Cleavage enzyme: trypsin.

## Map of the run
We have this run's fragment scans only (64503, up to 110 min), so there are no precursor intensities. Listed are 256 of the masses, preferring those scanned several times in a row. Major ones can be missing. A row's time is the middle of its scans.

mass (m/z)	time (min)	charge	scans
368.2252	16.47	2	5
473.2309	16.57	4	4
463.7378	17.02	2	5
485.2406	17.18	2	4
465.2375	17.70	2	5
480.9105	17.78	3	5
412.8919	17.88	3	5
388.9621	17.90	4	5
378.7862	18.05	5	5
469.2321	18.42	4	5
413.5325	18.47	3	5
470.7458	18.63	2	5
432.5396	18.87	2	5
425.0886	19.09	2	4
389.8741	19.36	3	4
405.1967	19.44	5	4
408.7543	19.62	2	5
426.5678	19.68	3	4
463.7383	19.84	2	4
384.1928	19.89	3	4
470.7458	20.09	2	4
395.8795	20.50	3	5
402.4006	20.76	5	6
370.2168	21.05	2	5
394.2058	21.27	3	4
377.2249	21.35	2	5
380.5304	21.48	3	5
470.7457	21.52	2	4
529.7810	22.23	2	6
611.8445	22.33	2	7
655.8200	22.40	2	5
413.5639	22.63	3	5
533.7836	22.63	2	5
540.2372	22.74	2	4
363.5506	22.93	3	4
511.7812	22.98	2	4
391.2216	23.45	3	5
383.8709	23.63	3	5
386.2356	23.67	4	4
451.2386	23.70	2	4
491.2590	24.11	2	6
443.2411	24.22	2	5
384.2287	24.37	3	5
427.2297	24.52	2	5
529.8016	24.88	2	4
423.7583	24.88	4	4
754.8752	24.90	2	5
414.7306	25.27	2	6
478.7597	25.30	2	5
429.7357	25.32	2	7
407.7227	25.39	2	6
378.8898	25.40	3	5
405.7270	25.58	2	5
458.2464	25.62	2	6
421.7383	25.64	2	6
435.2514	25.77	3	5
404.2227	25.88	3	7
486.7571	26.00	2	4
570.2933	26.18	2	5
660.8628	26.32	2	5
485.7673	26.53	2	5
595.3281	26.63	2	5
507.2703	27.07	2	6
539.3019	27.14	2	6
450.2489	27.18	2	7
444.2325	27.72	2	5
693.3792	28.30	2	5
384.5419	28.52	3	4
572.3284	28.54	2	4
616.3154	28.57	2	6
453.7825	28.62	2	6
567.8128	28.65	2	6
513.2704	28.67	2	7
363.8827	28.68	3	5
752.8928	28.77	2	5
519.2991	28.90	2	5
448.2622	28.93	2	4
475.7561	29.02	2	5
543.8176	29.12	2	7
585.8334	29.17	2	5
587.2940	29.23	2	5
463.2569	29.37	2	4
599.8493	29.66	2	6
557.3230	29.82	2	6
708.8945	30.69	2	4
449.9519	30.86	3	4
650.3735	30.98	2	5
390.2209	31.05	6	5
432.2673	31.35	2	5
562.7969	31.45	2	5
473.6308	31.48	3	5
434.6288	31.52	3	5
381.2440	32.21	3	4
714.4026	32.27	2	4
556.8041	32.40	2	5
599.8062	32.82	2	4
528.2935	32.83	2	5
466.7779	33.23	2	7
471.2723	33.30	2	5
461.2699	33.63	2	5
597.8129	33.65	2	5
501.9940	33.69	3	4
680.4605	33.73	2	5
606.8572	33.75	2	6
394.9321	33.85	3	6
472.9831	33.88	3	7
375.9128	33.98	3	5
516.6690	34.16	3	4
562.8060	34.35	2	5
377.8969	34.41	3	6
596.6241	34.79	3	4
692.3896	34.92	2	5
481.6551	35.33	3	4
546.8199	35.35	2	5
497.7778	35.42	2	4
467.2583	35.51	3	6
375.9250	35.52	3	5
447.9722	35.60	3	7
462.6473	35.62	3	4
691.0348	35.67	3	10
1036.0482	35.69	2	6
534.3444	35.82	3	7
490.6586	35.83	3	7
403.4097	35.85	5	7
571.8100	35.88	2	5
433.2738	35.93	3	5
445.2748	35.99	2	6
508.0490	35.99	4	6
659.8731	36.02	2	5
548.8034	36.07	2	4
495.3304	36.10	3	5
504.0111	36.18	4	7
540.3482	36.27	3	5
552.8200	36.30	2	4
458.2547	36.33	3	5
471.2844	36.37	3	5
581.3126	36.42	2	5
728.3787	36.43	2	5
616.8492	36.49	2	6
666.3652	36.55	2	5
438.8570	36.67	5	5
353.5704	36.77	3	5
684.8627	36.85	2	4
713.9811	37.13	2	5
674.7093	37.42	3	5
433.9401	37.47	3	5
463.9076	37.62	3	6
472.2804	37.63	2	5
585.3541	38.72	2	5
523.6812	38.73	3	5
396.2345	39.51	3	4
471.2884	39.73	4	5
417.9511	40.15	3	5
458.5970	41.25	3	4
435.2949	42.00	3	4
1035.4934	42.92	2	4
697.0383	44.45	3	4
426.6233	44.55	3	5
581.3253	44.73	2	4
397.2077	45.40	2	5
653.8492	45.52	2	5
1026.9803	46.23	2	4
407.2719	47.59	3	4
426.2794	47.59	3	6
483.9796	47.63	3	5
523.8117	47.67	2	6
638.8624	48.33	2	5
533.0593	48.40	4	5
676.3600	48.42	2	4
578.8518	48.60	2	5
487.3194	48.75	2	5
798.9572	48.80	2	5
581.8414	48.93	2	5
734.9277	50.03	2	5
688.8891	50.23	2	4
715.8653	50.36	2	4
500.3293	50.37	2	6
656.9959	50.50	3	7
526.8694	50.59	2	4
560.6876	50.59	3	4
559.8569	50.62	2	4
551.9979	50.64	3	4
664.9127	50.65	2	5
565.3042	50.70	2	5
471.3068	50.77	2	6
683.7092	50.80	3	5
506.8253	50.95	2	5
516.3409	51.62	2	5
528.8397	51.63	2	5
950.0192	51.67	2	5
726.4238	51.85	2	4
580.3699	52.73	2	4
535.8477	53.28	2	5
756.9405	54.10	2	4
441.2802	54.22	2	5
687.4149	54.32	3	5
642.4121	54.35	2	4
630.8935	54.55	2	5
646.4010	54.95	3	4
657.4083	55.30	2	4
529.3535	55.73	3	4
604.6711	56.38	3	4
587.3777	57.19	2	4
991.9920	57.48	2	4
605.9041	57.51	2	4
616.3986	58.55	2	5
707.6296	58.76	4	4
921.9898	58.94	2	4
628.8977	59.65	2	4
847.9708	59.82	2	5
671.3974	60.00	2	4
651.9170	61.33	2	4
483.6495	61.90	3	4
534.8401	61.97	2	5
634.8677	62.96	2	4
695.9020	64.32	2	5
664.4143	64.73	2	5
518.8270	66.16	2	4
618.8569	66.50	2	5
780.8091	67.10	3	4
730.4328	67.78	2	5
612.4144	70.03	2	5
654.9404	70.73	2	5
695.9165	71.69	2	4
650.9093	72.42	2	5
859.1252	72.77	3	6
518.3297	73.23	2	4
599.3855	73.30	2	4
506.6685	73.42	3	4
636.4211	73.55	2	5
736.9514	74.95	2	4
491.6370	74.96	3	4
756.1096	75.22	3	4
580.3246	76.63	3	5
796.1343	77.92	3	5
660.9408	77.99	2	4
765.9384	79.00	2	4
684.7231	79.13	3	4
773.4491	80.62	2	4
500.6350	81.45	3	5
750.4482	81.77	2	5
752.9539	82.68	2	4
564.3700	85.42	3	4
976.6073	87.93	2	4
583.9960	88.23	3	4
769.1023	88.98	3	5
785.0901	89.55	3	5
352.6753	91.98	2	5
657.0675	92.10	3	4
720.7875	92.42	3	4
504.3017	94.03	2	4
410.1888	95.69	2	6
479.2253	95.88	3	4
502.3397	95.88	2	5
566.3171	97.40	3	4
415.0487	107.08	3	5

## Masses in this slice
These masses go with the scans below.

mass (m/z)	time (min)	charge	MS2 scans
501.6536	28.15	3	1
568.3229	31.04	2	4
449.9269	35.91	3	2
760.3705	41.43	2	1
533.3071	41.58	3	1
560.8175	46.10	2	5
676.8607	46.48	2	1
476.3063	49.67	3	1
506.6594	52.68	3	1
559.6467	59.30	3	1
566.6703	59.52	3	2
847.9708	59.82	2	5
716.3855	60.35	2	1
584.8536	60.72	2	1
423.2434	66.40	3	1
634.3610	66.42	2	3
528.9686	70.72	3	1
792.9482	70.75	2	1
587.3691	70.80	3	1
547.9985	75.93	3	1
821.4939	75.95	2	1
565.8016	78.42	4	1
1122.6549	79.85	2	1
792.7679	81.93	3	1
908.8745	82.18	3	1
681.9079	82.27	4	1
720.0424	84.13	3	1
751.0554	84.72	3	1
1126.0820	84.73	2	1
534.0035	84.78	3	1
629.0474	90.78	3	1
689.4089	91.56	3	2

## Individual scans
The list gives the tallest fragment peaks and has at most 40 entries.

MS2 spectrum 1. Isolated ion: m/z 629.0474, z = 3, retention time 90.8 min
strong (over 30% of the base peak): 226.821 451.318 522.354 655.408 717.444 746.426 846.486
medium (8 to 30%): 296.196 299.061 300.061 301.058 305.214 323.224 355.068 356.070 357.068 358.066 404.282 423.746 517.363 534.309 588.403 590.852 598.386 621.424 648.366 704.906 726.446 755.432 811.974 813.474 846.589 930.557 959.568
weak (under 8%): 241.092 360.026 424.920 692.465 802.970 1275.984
Fragment ions: [(451.32, "y(1)"), (598.39, "y(2)"), (655.41, "y(3)"), (726.45, "y(4)"), (813.47, "y(5)"), (404.28, "b(1)"), (517.36, "b(2)"), (588.40, "b(3)"), (717.44, "b(4)"), (846.49, "b(5)"), (959.57, "b(6)"), (305.21, "cleaved tag")]
Best hit: (+304.21)-VLAEELLSAGFK(+304.21) (99%)

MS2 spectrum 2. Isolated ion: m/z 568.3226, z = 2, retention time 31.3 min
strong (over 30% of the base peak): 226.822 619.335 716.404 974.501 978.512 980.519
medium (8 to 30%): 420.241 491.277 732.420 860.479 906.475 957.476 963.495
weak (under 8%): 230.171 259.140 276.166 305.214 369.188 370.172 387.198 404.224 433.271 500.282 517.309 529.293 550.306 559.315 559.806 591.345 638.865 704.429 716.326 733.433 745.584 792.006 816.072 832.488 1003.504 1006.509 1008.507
Fragment ions: [(276.17, "y(2)"), (404.22, "y(3)"), (517.31, "y(4)"), (716.40, "y(6)"), (420.24, "b(1)"), (491.28, "b(2)"), (619.34, "b(3)"), (732.42, "b(4)"), (860.48, "b(5)"), (259.14, "y(2)-NH3"), (387.20, "y(3)-NH3"), (500.28, "y(4)-NH3"), (591.35, "a(3)"), (704.43, "a(4)"), (832.49, "a(5)"), (559.32, "precursor-H2O(2+)"), (559.81, "precursor-NH3(2+)"), (305.21, "cleaved tag")]
Best hit: (+304.21)-DAQLQTR (99%)

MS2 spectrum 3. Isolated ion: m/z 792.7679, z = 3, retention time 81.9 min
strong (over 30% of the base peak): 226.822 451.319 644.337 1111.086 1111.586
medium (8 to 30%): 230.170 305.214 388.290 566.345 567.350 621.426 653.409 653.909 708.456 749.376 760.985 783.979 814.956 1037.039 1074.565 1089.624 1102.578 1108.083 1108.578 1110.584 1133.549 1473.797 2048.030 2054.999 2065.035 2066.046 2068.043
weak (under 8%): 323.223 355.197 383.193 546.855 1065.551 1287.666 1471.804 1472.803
Fragment ions: [(451.32, "y(1)"), (621.43, "y(3)"), (708.46, "y(4)"), (1089.62, "y(7)"), (1471.80, "y(11)"), (749.38, "b(4)"), (1287.67, "b(9)"), (644.34, "b(9)(2+)"), (305.21, "cleaved tag"), (1472.80, "y(11)+i"), (1473.80, "y(11)+2i")]
Best hit: (+304.21)-PMTDRPGLDFSFSGLK(+304.21) (90%)

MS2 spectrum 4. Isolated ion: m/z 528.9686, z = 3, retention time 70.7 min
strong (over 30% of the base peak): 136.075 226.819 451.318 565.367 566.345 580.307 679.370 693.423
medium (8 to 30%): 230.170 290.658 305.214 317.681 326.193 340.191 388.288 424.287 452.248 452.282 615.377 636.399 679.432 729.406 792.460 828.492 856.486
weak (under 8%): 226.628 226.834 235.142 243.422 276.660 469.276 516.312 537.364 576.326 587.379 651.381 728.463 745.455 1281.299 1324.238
Fragment ions: [(451.32, "y(1)"), (566.35, "y(2)"), (729.41, "y(3)"), (452.28, "b(1)"), (565.37, "b(2)"), (636.40, "b(3)"), (693.42, "b(4)"), (856.49, "b(5)"), (424.29, "a(1)"), (828.49, "a(5)"), (136.08, "imm Y"), (305.21, "cleaved tag")]
Best hit: (+304.21)-FIAGYYDK(+304.21) (99%)

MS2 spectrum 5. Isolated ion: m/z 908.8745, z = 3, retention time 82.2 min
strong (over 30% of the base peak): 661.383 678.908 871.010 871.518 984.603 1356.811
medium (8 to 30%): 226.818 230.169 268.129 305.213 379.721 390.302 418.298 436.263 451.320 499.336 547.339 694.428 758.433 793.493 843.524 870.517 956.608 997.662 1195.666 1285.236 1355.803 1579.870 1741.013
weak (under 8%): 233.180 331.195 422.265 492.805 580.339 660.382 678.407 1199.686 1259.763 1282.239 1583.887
Fragment ions: [(451.32, "y(1)"), (997.66, "y(3)"), (499.34, "y(3)(2+)"), (1259.76, "y(5)"), (1356.81, "y(6)"), (678.91, "y(6)(2+)"), (1741.01, "y(10)"), (871.01, "y(10)(2+)"), (418.30, "b(1)"), (547.34, "b(2)"), (661.38, "b(3)"), (758.43, "b(4)"), (871.52, "b(5)"), (984.60, "b(6)"), (390.30, "a(1)"), (843.52, "a(5)"), (956.61, "a(6)"), (305.21, "cleaved tag")]
Best hit: (+304.21)-IENPLLPTSVPFDNK(+304.21)K(+304.21) (99%)

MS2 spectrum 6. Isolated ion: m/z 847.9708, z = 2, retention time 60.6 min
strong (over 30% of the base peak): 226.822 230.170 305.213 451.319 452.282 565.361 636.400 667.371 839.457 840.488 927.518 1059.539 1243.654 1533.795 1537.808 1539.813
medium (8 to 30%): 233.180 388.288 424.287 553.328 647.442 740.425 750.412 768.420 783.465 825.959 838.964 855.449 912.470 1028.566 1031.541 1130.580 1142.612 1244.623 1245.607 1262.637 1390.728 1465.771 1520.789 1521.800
Fragment ions: [(451.32, "y(1)"), (565.36, "y(2)"), (636.40, "y(3)"), (783.47, "y(4)"), (840.49, "y(5)"), (927.52, "y(6)"), (1028.57, "y(7)"), (1142.61, "y(8)"), (1243.65, "y(9)"), (452.28, "b(1)"), (553.33, "b(2)"), (667.37, "b(3)"), (768.42, "b(4)"), (855.45, "b(5)"), (912.47, "b(6)"), (1059.54, "b(7)"), (1130.58, "b(8)"), (1244.62, "b(9)"), (750.41, "b(4)-H2O"), (424.29, "a(1)"), (740.43, "a(4)"), (1031.54, "a(7)"), (838.96, "precursor-H2O(2+)"), (839.46, "precursor-NH3(2+)"), (305.21, "cleaved tag")]
Best hit: (+304.21)-FTNTSGFANK(+304.21) (99%)

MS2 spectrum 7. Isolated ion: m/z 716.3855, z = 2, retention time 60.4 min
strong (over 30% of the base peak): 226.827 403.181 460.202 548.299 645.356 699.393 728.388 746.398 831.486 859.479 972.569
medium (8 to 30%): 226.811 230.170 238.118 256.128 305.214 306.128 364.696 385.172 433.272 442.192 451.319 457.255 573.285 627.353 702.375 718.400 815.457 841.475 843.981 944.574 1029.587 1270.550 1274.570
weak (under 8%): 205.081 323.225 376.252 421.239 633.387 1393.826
Fragment ions: [(205.08, "y(2)"), (306.13, "y(3)"), (403.18, "y(4)"), (460.20, "y(5)"), (573.29, "y(6)"), (433.27, "b(1)"), (548.30, "b(2)"), (645.36, "b(3)"), (746.40, "b(4)"), (859.48, "b(5)"), (972.57, "b(6)"), (1029.59, "b(7)"), (385.17, "y(4)-H2O"), (442.19, "y(5)-H2O"), (728.39, "b(4)-H2O"), (841.48, "b(5)-H2O"), (718.40, "a(4)"), (831.49, "a(5)"), (944.57, "a(6)"), (238.12, "int(GPT-H2O)"), (256.13, "int(GPT)"), (305.21, "cleaved tag")]
Best hit: (+304.21)-QDPTILGPTGE (99%)

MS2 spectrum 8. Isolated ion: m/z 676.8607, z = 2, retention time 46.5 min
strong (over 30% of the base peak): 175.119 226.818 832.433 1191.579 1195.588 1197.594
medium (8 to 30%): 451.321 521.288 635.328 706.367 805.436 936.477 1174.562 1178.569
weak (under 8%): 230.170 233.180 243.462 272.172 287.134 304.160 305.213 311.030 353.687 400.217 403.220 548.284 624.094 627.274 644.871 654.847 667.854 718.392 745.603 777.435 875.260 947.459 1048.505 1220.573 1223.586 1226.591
Fragment ions: [(175.12, "y(1)"), (304.16, "y(2)"), (548.28, "y(4)"), (718.39, "y(6)"), (832.43, "y(7)"), (947.46, "y(8)"), (521.29, "b(2)"), (635.33, "b(3)"), (706.37, "b(4)"), (805.44, "b(5)"), (936.48, "b(6)"), (287.13, "y(2)-NH3"), (400.22, "y(3)-NH3"), (667.85, "precursor-H2O(2+)"), (305.21, "cleaved tag")]
Best hit: (+304.21)-TDNAVMIER (99%)

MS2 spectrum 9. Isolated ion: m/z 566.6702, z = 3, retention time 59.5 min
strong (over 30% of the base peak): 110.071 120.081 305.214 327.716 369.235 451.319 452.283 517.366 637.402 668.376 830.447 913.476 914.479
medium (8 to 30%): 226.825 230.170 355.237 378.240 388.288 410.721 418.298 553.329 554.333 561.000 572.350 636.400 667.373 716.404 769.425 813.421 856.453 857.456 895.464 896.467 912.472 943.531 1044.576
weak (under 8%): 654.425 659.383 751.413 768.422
Fragment ions: [(572.35, "y(6)"), (659.38, "y(7)"), (716.40, "y(8)"), (830.45, "y(9)"), (943.53, "y(10)"), (1044.58, "y(11)"), (418.30, "b(1)"), (517.37, "b(2)"), (654.43, "b(3)"), (327.72, "b(3)(2+)"), (378.24, "b(4)(2+)"), (813.42, "y(9)-NH3"), (369.24, "b(4)-H2O(2+)"), (561.00, "precursor-NH3(3+)"), (110.07, "imm H"), (305.21, "cleaved tag")]
Best hit: (+304.21)-LVHTLNGSGLAVGR (99%)
Probable second peptide in the scan: (+304.21)-FTNTSGFANK(+304.21) (3+, m/z 565.65): y(1) 451.32, b(2) 553.33, y(3) 636.40, b(3) 667.37, b(4) 768.42, b(6) 912.47

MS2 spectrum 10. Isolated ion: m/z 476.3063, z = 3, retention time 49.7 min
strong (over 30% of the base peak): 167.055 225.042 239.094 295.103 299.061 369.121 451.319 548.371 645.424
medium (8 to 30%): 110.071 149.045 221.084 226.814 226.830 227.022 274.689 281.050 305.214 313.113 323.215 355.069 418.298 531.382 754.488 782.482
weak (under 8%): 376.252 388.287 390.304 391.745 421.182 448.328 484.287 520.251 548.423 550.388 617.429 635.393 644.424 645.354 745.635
Fragment ions: [(451.32, "y(1)"), (548.37, "y(2)"), (274.69, "y(2)(2+)"), (323.22, "y(3)(2+)"), (418.30, "b(1)"), (531.38, "b(2)"), (645.42, "b(3)"), (782.48, "b(4)"), (391.75, "b(4)(2+)"), (390.30, "a(1)"), (617.43, "a(3)"), (754.49, "a(4)"), (110.07, "imm H"), (305.21, "cleaved tag")]
Best hit: (+304.21)-ILNHPPK(+304.21) (99%)

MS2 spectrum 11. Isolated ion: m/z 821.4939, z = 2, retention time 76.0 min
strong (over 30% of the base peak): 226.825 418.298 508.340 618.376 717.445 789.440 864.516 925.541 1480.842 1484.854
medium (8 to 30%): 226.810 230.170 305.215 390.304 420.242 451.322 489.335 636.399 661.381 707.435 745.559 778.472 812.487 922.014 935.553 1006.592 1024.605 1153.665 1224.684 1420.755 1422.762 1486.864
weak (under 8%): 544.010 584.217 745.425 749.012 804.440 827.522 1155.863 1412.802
Fragment ions: [(451.32, "y(1)"), (508.34, "y(2)"), (636.40, "y(3)"), (707.44, "y(4)"), (778.47, "y(5)"), (925.54, "y(6)"), (1024.61, "y(7)"), (1153.67, "y(8)"), (1224.68, "y(9)"), (418.30, "b(1)"), (489.34, "b(2)"), (618.38, "b(3)"), (717.45, "b(4)"), (864.52, "b(5)"), (935.55, "b(6)"), (1006.59, "b(7)"), (390.30, "a(1)"), (812.49, "precursor-H2O(2+)"), (305.22, "cleaved tag")]
Best hit: (+304.21)-LAEVFAAQGK(+304.21) (99%)

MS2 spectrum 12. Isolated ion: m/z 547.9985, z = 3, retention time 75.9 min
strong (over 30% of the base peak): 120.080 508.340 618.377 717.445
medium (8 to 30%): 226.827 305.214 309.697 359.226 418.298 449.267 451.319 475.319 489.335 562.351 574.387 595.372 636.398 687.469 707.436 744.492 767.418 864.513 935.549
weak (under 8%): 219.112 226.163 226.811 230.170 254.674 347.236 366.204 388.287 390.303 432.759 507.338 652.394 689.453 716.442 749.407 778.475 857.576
The same neutral mass as scan 11, at another charge and at about the same time. Recurring here: that scan's b(4), b(5), b(6), y(1), y(2), y(3), y(4) and y(5).
Fragment ions: [(451.32, "y(1)"), (226.16, "y(1)(2+)"), (508.34, "y(2)"), (254.67, "y(2)(2+)"), (636.40, "y(3)"), (707.44, "y(4)"), (778.48, "y(5)"), (418.30, "b(1)"), (489.34, "b(2)"), (618.38, "b(3)"), (717.45, "b(4)"), (864.51, "b(5)"), (935.55, "b(6)"), (390.30, "a(1)"), (689.45, "a(4)"), (219.11, "int(FA)"), (120.08, "imm F"), (305.21, "cleaved tag")]
Best hit: (+304.21)-LAEVFAAQGK(+304.21) (99%)

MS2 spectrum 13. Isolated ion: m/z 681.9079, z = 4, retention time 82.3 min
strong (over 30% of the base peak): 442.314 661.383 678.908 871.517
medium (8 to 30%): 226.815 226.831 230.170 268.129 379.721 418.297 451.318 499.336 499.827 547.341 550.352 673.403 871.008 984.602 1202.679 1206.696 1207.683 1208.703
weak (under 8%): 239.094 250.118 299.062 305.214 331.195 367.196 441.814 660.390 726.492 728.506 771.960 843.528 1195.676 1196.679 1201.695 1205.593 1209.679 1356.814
The same neutral mass as scan 5, at another charge and at about the same time. Shared peaks include scan 5's b(3), b(5), b(6), y(1), y(3)(2+), y(6), y(6)(2+) and y(10)(2+).
Fragment ions: [(451.32, "y(1)"), (442.31, "y(2)(2+)"), (499.34, "y(3)(2+)"), (1356.81, "y(6)"), (678.91, "y(6)(2+)"), (771.96, "y(8)(2+)"), (871.01, "y(10)(2+)"), (418.30, "b(1)"), (547.34, "b(2)"), (661.38, "b(3)"), (871.52, "b(5)"), (984.60, "b(6)"), (843.53, "a(5)"), (305.21, "cleaved tag")]
Best hit: (+304.21)-IENPLLPTSVPFDNK(+304.21)K(+304.21) (99%)

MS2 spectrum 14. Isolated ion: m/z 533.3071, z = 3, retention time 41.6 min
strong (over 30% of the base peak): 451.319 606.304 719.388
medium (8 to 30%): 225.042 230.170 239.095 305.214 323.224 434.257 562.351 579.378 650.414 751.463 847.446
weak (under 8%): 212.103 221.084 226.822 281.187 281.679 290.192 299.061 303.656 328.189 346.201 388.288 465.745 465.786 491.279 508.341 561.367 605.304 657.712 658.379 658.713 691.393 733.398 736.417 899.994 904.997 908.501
Fragment ions: [(451.32, "y(1)"), (579.38, "y(2)"), (290.19, "y(2)(2+)"), (650.41, "y(3)"), (751.46, "y(4)"), (434.26, "b(1)"), (491.28, "b(2)"), (606.30, "b(3)"), (719.39, "b(4)"), (847.45, "b(5)"), (561.37, "y(2)-H2O"), (562.35, "y(2)-NH3"), (281.68, "y(2)-NH3(2+)"), (691.39, "a(4)"), (305.21, "cleaved tag")]
Best hit: (+304.21)-EGDIQTAQK(+304.21) (99%)

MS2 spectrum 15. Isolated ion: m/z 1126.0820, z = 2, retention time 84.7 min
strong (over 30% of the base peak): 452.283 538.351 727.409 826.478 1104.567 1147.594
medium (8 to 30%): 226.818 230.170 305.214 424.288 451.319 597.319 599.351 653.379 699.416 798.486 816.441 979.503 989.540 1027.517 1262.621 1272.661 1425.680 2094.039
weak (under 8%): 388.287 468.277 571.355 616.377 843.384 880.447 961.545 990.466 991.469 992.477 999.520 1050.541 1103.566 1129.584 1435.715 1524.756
Fragment ions: [(451.32, "y(1)"), (538.35, "y(2)"), (653.38, "y(3)"), (816.44, "y(4)"), (979.50, "y(5)"), (1050.54, "y(6)"), (1147.59, "y(7)"), (1262.62, "y(8)"), (1425.68, "y(9)"), (1524.76, "y(10)"), (452.28, "b(1)"), (599.35, "b(2)"), (727.41, "b(3)"), (826.48, "b(4)"), (989.54, "b(5)"), (1104.57, "b(6)"), (1272.66, "b(8)"), (1435.72, "b(9)"), (1129.58, "y(7)-H2O"), (424.29, "a(1)"), (571.36, "a(2)"), (699.42, "a(3)"), (798.49, "a(4)"), (961.55, "a(5)"), (305.21, "cleaved tag")]
Best hit: (+304.21)-FFQVYDPAYYDSK(+304.21) (99%)

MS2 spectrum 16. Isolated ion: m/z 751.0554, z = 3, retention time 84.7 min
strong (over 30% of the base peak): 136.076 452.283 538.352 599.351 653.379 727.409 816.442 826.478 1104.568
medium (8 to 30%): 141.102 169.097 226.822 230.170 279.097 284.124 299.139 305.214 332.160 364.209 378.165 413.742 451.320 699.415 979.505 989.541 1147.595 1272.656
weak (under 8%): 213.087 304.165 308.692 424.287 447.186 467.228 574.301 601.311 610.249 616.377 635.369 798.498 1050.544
The same neutral mass as scan 15, in a different charge state and at about the same time. The peaks in common include that scan's b(8), y(1), y(2), y(3), y(4), y(5), y(6) and y(7).
Fragment ions: [(451.32, "y(1)"), (538.35, "y(2)"), (653.38, "y(3)"), (816.44, "y(4)"), (979.51, "y(5)"), (1050.54, "y(6)"), (1147.60, "y(7)"), (574.30, "y(7)(2+)"), (452.28, "b(1)"), (599.35, "b(2)"), (727.41, "b(3)"), (826.48, "b(4)"), (989.54, "b(5)"), (1104.57, "b(6)"), (1272.66, "b(8)"), (635.37, "y(3)-H2O"), (424.29, "a(1)"), (699.42, "a(3)"), (141.10, "int(PA-CO)"), (169.10, "int(PA)"), (213.09, "int(DP)"), (279.10, "int(YD)"), (284.12, "int(DPA)"), (332.16, "int(PAY)"), (378.17, "int(VYD)"), (447.19, "int(YDPA)"), (610.25, "int(PAYYD)"), (136.08, "imm Y"), (305.21, "cleaved tag")]
Best hit: (+304.21)-FFQVYDPAYYDSK(+304.21) (99%)

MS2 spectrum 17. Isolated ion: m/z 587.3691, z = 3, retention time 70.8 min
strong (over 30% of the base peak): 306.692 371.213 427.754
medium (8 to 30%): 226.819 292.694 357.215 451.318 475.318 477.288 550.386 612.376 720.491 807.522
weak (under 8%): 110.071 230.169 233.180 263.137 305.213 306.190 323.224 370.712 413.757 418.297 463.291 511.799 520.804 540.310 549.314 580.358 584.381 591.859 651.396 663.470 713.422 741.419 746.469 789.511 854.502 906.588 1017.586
Fragment ions: [(451.32, "y(1)"), (550.39, "y(2)"), (663.47, "y(3)"), (720.49, "y(4)"), (807.52, "y(5)"), (906.59, "y(6)"), (418.30, "b(1)"), (475.32, "b(2)"), (612.38, "b(3)"), (306.69, "b(3)(2+)"), (741.42, "b(4)"), (371.21, "b(4)(2+)"), (854.50, "b(5)"), (427.75, "b(5)(2+)"), (477.29, "b(6)(2+)"), (520.80, "b(7)(2+)"), (549.31, "b(8)(2+)"), (789.51, "y(5)-H2O"), (511.80, "b(7)-H2O(2+)"), (540.31, "b(8)-H2O(2+)"), (584.38, "a(3)"), (713.42, "a(4)"), (110.07, "imm H"), (305.21, "cleaved tag")]
Best hit: (+304.21)-LGHELVSGLVK(+304.21) (99%)

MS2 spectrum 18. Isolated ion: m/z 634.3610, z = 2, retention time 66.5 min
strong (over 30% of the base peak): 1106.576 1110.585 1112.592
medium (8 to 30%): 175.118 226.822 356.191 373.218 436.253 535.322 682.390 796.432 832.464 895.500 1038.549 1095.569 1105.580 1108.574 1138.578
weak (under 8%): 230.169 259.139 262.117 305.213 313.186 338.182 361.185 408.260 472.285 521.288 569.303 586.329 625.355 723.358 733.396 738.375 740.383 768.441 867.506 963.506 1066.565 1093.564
Fragment ions: [(175.12, "y(1)"), (373.22, "y(3)"), (472.29, "y(4)"), (586.33, "y(5)"), (733.40, "y(6)"), (832.46, "y(7)"), (436.25, "b(1)"), (535.32, "b(2)"), (682.39, "b(3)"), (796.43, "b(4)"), (895.50, "b(5)"), (259.14, "y(2)-NH3"), (356.19, "y(3)-NH3"), (569.30, "y(5)-NH3"), (408.26, "a(1)"), (768.44, "a(4)"), (867.51, "a(5)"), (625.36, "precursor-H2O(2+)"), (361.19, "int(VFN)"), (305.21, "cleaved tag")]
Best hit: (+304.21)-MVFNVPTR (99%)

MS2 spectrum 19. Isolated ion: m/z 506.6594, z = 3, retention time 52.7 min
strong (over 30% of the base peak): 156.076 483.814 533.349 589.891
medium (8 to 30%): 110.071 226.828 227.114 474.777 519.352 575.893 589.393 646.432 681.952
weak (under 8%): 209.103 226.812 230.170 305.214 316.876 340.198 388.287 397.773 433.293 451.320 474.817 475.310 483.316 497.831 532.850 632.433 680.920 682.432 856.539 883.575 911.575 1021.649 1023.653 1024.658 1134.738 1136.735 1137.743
Fragment ions: [(156.08, "y(1)"), (227.11, "y(2)"), (340.20, "y(3)"), (397.77, "b(2)(2+)"), (433.29, "b(3)(2+)"), (483.81, "b(4)(2+)"), (533.35, "b(5)(2+)"), (589.89, "b(6)(2+)"), (646.43, "b(7)(2+)"), (681.95, "b(8)(2+)"), (209.10, "y(2)-H2O"), (110.07, "imm H"), (305.21, "cleaved tag")]
Best hit: (+304.21)-GK(+304.21)ATVILAH (99%)

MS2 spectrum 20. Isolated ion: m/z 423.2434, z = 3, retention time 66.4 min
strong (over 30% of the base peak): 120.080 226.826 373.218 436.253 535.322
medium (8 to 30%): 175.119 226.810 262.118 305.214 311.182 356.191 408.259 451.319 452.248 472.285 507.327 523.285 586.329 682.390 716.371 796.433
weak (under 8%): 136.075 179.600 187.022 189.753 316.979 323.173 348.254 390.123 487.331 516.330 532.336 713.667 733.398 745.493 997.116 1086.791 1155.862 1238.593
Same neutral mass as scan 18, at another charge and at about the same time. Recurring here: scan 18's b(2), b(3), b(4), y(1), y(3), y(4), y(5) and y(6).
Fragment ions: [(175.12, "y(1)"), (373.22, "y(3)"), (472.29, "y(4)"), (586.33, "y(5)"), (733.40, "y(6)"), (436.25, "b(1)"), (535.32, "b(2)"), (682.39, "b(3)"), (796.43, "b(4)"), (356.19, "y(3)-NH3"), (716.37, "y(6)-NH3"), (408.26, "a(1)"), (507.33, "a(2)"), (262.12, "int(FN)"), (120.08, "imm F"), (305.21, "cleaved tag")]
Best hit: (+304.21)-MVFNVPTR (99%)

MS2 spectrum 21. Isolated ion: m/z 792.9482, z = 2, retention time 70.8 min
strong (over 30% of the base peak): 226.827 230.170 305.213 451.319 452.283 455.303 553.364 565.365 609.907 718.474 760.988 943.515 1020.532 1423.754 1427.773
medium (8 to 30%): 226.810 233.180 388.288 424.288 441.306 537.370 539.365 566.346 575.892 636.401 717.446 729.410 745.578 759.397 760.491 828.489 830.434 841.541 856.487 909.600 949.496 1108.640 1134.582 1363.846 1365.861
The same neutral mass as scan 4, at another charge and at about the same time. Shared peaks include that scan's b(1), b(2), b(3), b(5), y(1), y(2) and y(3).
Fragment ions: [(451.32, "y(1)"), (566.35, "y(2)"), (729.41, "y(3)"), (949.50, "y(5)"), (1020.53, "y(6)"), (452.28, "b(1)"), (565.37, "b(2)"), (636.40, "b(3)"), (856.49, "b(5)"), (1134.58, "b(7)"), (424.29, "a(1)"), (537.37, "a(2)"), (828.49, "a(5)"), (305.21, "cleaved tag")]
Best hit: (+304.21)-FIAGYYDK(+304.21) (99%)
Probable second peptide in the scan: (+304.21)-YSGFALPADK(+304.21)PAVK(+304.21) (3+, m/z 792.81): y(4) 718.47, b(4) 759.40, b(5) 830.43, b(6) 943.52

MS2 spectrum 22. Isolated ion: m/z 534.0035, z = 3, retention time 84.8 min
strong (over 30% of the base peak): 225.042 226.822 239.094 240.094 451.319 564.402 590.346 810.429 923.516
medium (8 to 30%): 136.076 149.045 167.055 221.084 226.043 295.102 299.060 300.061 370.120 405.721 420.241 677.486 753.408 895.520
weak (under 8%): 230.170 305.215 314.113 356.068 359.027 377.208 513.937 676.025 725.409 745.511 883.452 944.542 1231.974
Fragment ions: [(451.32, "y(1)"), (564.40, "y(2)"), (677.49, "y(3)"), (420.24, "b(1)"), (590.35, "b(3)"), (753.41, "b(4)"), (810.43, "b(5)"), (923.52, "b(6)"), (725.41, "a(4)"), (895.52, "a(6)"), (136.08, "imm Y"), (305.22, "cleaved tag")]
Best hit: (+304.21)-DLGYGLLLK(+304.21) (99%)

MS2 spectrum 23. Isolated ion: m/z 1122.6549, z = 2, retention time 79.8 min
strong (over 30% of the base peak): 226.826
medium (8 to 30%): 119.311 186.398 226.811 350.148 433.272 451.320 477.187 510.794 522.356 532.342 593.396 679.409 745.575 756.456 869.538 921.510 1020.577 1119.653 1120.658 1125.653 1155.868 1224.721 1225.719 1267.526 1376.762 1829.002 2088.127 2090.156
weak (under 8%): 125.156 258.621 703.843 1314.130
Fragment ions: [(451.32, "y(1)"), (522.36, "y(2)"), (593.40, "y(3)"), (756.46, "y(4)"), (869.54, "y(5)"), (1125.65, "y(8)"), (1224.72, "y(9)"), (433.27, "b(1)"), (532.34, "b(2)"), (679.41, "b(3)"), (921.51, "b(6)"), (1020.58, "b(7)"), (1119.65, "b(8)"), (1120.66, "b(8)+i")]
Best hit: (+304.21)-QVFGGQVVGQALYAAK(+304.21) (99%)

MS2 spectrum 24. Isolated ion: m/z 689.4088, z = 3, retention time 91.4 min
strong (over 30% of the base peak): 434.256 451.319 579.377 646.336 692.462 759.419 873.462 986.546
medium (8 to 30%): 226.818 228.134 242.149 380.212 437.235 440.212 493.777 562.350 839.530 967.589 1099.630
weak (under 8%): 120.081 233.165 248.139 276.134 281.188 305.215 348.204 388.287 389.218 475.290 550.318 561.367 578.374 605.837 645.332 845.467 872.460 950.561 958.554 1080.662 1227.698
Fragment ions: [(451.32, "y(1)"), (579.38, "y(2)"), (692.46, "y(3)"), (839.53, "y(4)"), (967.59, "y(5)"), (1080.66, "y(6)"), (434.26, "b(1)"), (646.34, "b(3)"), (759.42, "b(4)"), (873.46, "b(5)"), (986.55, "b(6)"), (1099.63, "b(7)"), (1227.70, "b(8)"), (561.37, "y(2)-H2O"), (562.35, "y(2)-NH3"), (950.56, "y(5)-NH3"), (845.47, "a(5)"), (958.55, "a(6)"), (228.13, "int(LN)"), (242.15, "int(LQ)"), (248.14, "int(QF-CO)"), (276.13, "int(QF)"), (389.22, "int(LQF)"), (440.21, "int(PDLN)"), (120.08, "imm F"), (305.22, "cleaved tag")]
Best hit: (+304.21)-EPDLNLLQFLQK(+304.21) (99%)

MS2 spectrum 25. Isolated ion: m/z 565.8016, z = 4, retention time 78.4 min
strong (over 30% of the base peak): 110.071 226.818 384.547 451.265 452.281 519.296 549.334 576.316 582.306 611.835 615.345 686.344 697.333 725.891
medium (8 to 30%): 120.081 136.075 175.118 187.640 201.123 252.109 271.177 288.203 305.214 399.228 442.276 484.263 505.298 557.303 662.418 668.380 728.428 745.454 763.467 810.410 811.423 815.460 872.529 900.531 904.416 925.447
Fragment ions: [(175.12, "y(1)"), (288.20, "y(2)"), (451.27, "y(3)"), (582.31, "y(4)"), (697.33, "y(5)"), (810.41, "y(6)"), (925.45, "y(7)"), (549.33, "b(2)"), (662.42, "b(3)"), (763.47, "b(4)"), (900.53, "b(5)"), (519.30, "b(6)(2+)"), (576.32, "b(7)(2+)"), (384.55, "b(7)(3+)"), (611.84, "b(8)(2+)"), (668.38, "b(9)(2+)"), (725.89, "b(10)(2+)"), (484.26, "b(10)(3+)"), (271.18, "y(2)-NH3"), (745.45, "b(4)-H2O"), (872.53, "a(5)"), (252.11, "int(HN)"), (110.07, "imm H"), (120.08, "imm F"), (136.08, "imm Y"), (305.21, "cleaved tag")]
Best hit: (+304.21)-PFITHHNALDLDMYLR (99%)

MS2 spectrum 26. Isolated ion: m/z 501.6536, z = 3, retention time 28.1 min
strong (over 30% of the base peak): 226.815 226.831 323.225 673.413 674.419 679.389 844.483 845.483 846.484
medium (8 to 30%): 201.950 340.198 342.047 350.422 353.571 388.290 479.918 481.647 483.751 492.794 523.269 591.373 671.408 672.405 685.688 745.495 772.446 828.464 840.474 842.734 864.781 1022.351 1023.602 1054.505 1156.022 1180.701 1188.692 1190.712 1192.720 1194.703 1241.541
Fragment ions: nothing assigned
Best hit: none found

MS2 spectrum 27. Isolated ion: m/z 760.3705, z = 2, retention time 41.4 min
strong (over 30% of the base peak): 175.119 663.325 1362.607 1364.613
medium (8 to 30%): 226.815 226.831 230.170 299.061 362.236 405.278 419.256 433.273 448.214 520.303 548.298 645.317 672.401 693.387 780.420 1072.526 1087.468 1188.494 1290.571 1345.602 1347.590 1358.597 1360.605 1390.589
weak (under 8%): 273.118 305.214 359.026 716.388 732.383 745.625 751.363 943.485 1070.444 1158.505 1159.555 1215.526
Fragment ions: [(175.12, "y(1)"), (448.21, "y(4)"), (1087.47, "y(9)"), (1158.51, "y(10)"), (362.24, "b(1)"), (433.27, "b(2)"), (693.39, "b(4)"), (780.42, "b(5)"), (943.49, "b(6)"), (1072.53, "b(7)"), (1159.56, "b(8)"), (273.12, "y(2)-NH3"), (1070.44, "y(9)-NH3"), (405.28, "a(2)"), (751.36, "precursor-H2O(2+)"), (305.21, "cleaved tag")]
Best hit: (+304.21)-GAPYSYESADR (99%)

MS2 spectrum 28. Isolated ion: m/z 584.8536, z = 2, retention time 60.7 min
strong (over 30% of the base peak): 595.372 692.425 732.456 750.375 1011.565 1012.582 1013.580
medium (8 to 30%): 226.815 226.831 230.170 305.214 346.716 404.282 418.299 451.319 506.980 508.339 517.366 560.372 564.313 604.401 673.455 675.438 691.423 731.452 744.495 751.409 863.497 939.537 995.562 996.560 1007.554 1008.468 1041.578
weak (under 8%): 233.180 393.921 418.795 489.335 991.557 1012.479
Fragment ions: [(751.41, "y(7)"), (418.30, "b(1)"), (489.34, "b(2)"), (560.37, "b(3)"), (673.46, "b(4)"), (744.50, "b(5)"), (305.21, "cleaved tag")]
Best hit: (+304.21)-LAAIAYSR (90%)
Probable second peptide in the scan: (+304.21)-VLSAGMQAPSGK(+304.21) (3+, m/z 585.34): y(1) 451.32, y(2) 508.34, b(2) 517.37, y(3) 595.37, b(3) 604.40, b(4) 675.44, y(4) 692.43, b(5) 732.46, b(6) 863.50, b(7) 991.56

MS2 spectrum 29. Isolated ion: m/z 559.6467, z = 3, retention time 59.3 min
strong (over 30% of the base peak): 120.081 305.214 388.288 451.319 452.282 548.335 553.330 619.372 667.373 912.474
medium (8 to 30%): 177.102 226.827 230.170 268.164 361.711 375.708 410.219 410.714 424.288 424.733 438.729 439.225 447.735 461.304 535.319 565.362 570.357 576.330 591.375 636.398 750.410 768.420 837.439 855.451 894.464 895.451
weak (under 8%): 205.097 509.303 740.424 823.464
Fragment ions: nothing assigned
Best hit: none found

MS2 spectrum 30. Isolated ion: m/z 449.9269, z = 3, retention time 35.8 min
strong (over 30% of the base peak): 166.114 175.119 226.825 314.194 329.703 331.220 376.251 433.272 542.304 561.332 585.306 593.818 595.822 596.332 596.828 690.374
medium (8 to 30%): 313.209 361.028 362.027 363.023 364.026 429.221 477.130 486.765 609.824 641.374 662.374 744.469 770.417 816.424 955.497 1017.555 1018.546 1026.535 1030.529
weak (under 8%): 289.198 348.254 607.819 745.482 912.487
Fragment ions: [(175.12, "y(1)"), (331.22, "y(2)"), (166.11, "y(2)(2+)"), (329.70, "y(5)(2+)"), (486.77, "y(8)(2+)"), (376.25, "b(1)"), (433.27, "b(2)"), (561.33, "b(3)"), (690.37, "b(4)"), (1017.56, "b(7)"), (313.21, "y(2)-H2O"), (314.19, "y(2)-NH3"), (429.22, "y(3)-NH3"), (542.30, "y(4)-NH3"), (641.37, "y(5)-NH3"), (770.42, "y(6)-NH3"), (955.50, "y(8)-NH3"), (348.25, "a(1)"), (662.37, "a(4)")]
Best hit: (+304.21)-AGQEVLN(+0.98)RR (99%)

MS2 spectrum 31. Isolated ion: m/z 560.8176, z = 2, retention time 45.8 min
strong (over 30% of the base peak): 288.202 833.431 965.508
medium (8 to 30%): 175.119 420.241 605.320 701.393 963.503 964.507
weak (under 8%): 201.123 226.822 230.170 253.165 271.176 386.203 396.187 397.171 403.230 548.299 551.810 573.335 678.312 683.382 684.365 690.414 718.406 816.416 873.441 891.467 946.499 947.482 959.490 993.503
Fragment ions: [(175.12, "y(1)"), (288.20, "y(2)"), (403.23, "y(3)"), (573.34, "y(5)"), (701.39, "y(6)"), (420.24, "b(1)"), (548.30, "b(2)"), (605.32, "b(3)"), (718.41, "b(4)"), (833.43, "b(5)"), (271.18, "y(2)-NH3"), (386.20, "y(3)-NH3"), (683.38, "y(6)-H2O"), (684.37, "y(6)-NH3"), (690.41, "a(4)"), (551.81, "precursor-H2O(2+)")]
Best hit: (+304.21)-DQGIDLR (99%)

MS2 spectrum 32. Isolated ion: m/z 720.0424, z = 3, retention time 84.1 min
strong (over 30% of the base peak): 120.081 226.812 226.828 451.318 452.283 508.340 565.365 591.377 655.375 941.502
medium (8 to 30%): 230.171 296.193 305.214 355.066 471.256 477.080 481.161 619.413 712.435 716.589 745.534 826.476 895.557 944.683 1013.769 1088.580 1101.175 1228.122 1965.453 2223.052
Fragment ions: [(451.32, "y(1)"), (508.34, "y(2)"), (655.38, "y(3)"), (452.28, "b(1)"), (565.37, "b(2)"), (712.44, "b(3)"), (826.48, "b(4)"), (941.50, "b(5)"), (1088.58, "b(6)"), (591.38, "y(3)-CH4SO"), (120.08, "imm F"), (305.21, "cleaved tag")]
Best hit: (+304.21)-FIFNDFSDGGVM(+15.99)GK(+304.21) (99%)

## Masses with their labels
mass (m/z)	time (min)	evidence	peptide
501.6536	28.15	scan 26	unassigned
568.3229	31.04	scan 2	(+304.21)-DAQLQTR
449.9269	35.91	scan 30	(+304.21)-AGQEVLN(+0.98)RR
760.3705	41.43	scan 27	(+304.21)-GAPYSYESADR
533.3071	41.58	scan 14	(+304.21)-EGDIQTAQK(+304.21)
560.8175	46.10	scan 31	(+304.21)-DQGIDLR
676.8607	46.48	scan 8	(+304.21)-TDNAVMIER
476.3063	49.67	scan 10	(+304.21)-ILNHPPK(+304.21)
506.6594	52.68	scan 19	(+304.21)-GK(+304.21)ATVILAH
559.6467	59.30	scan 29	unassigned
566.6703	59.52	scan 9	(+304.21)-LVHTLNGSGLAVGR
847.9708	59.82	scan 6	(+304.21)-FTNTSGFANK(+304.21)
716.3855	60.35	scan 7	(+304.21)-QDPTILGPTGE
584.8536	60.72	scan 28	(+304.21)-LAAIAYSR
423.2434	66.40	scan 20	(+304.21)-MVFNVPTR
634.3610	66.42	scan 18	(+304.21)-MVFNVPTR
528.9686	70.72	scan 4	(+304.21)-FIAGYYDK(+304.21)
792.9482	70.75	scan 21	(+304.21)-FIAGYYDK(+304.21)
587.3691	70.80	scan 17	(+304.21)-LGHELVSGLVK(+304.21)
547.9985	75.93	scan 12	(+304.21)-LAEVFAAQGK(+304.21)
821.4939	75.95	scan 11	(+304.21)-LAEVFAAQGK(+304.21)
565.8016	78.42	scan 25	(+304.21)-PFITHHNALDLDMYLR
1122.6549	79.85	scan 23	(+304.21)-QVFGGQVVGQALYAAK(+304.21)
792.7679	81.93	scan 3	(+304.21)-PMTDRPGLDFSFSGLK(+304.21)
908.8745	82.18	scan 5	(+304.21)-IENPLLPTSVPFDNK(+304.21)K(+304.21)
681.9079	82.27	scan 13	(+304.21)-IENPLLPTSVPFDNK(+304.21)K(+304.21)
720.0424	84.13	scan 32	(+304.21)-FIFNDFSDGGVM(+15.99)GK(+304.21)
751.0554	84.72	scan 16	(+304.21)-FFQVYDPAYYDSK(+304.21)
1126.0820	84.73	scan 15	(+304.21)-FFQVYDPAYYDSK(+304.21)
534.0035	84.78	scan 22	(+304.21)-DLGYGLLLK(+304.21)
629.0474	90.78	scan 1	(+304.21)-VLAEELLSAGFK(+304.21)
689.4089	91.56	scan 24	(+304.21)-EPDLNLLQFLQK(+304.21)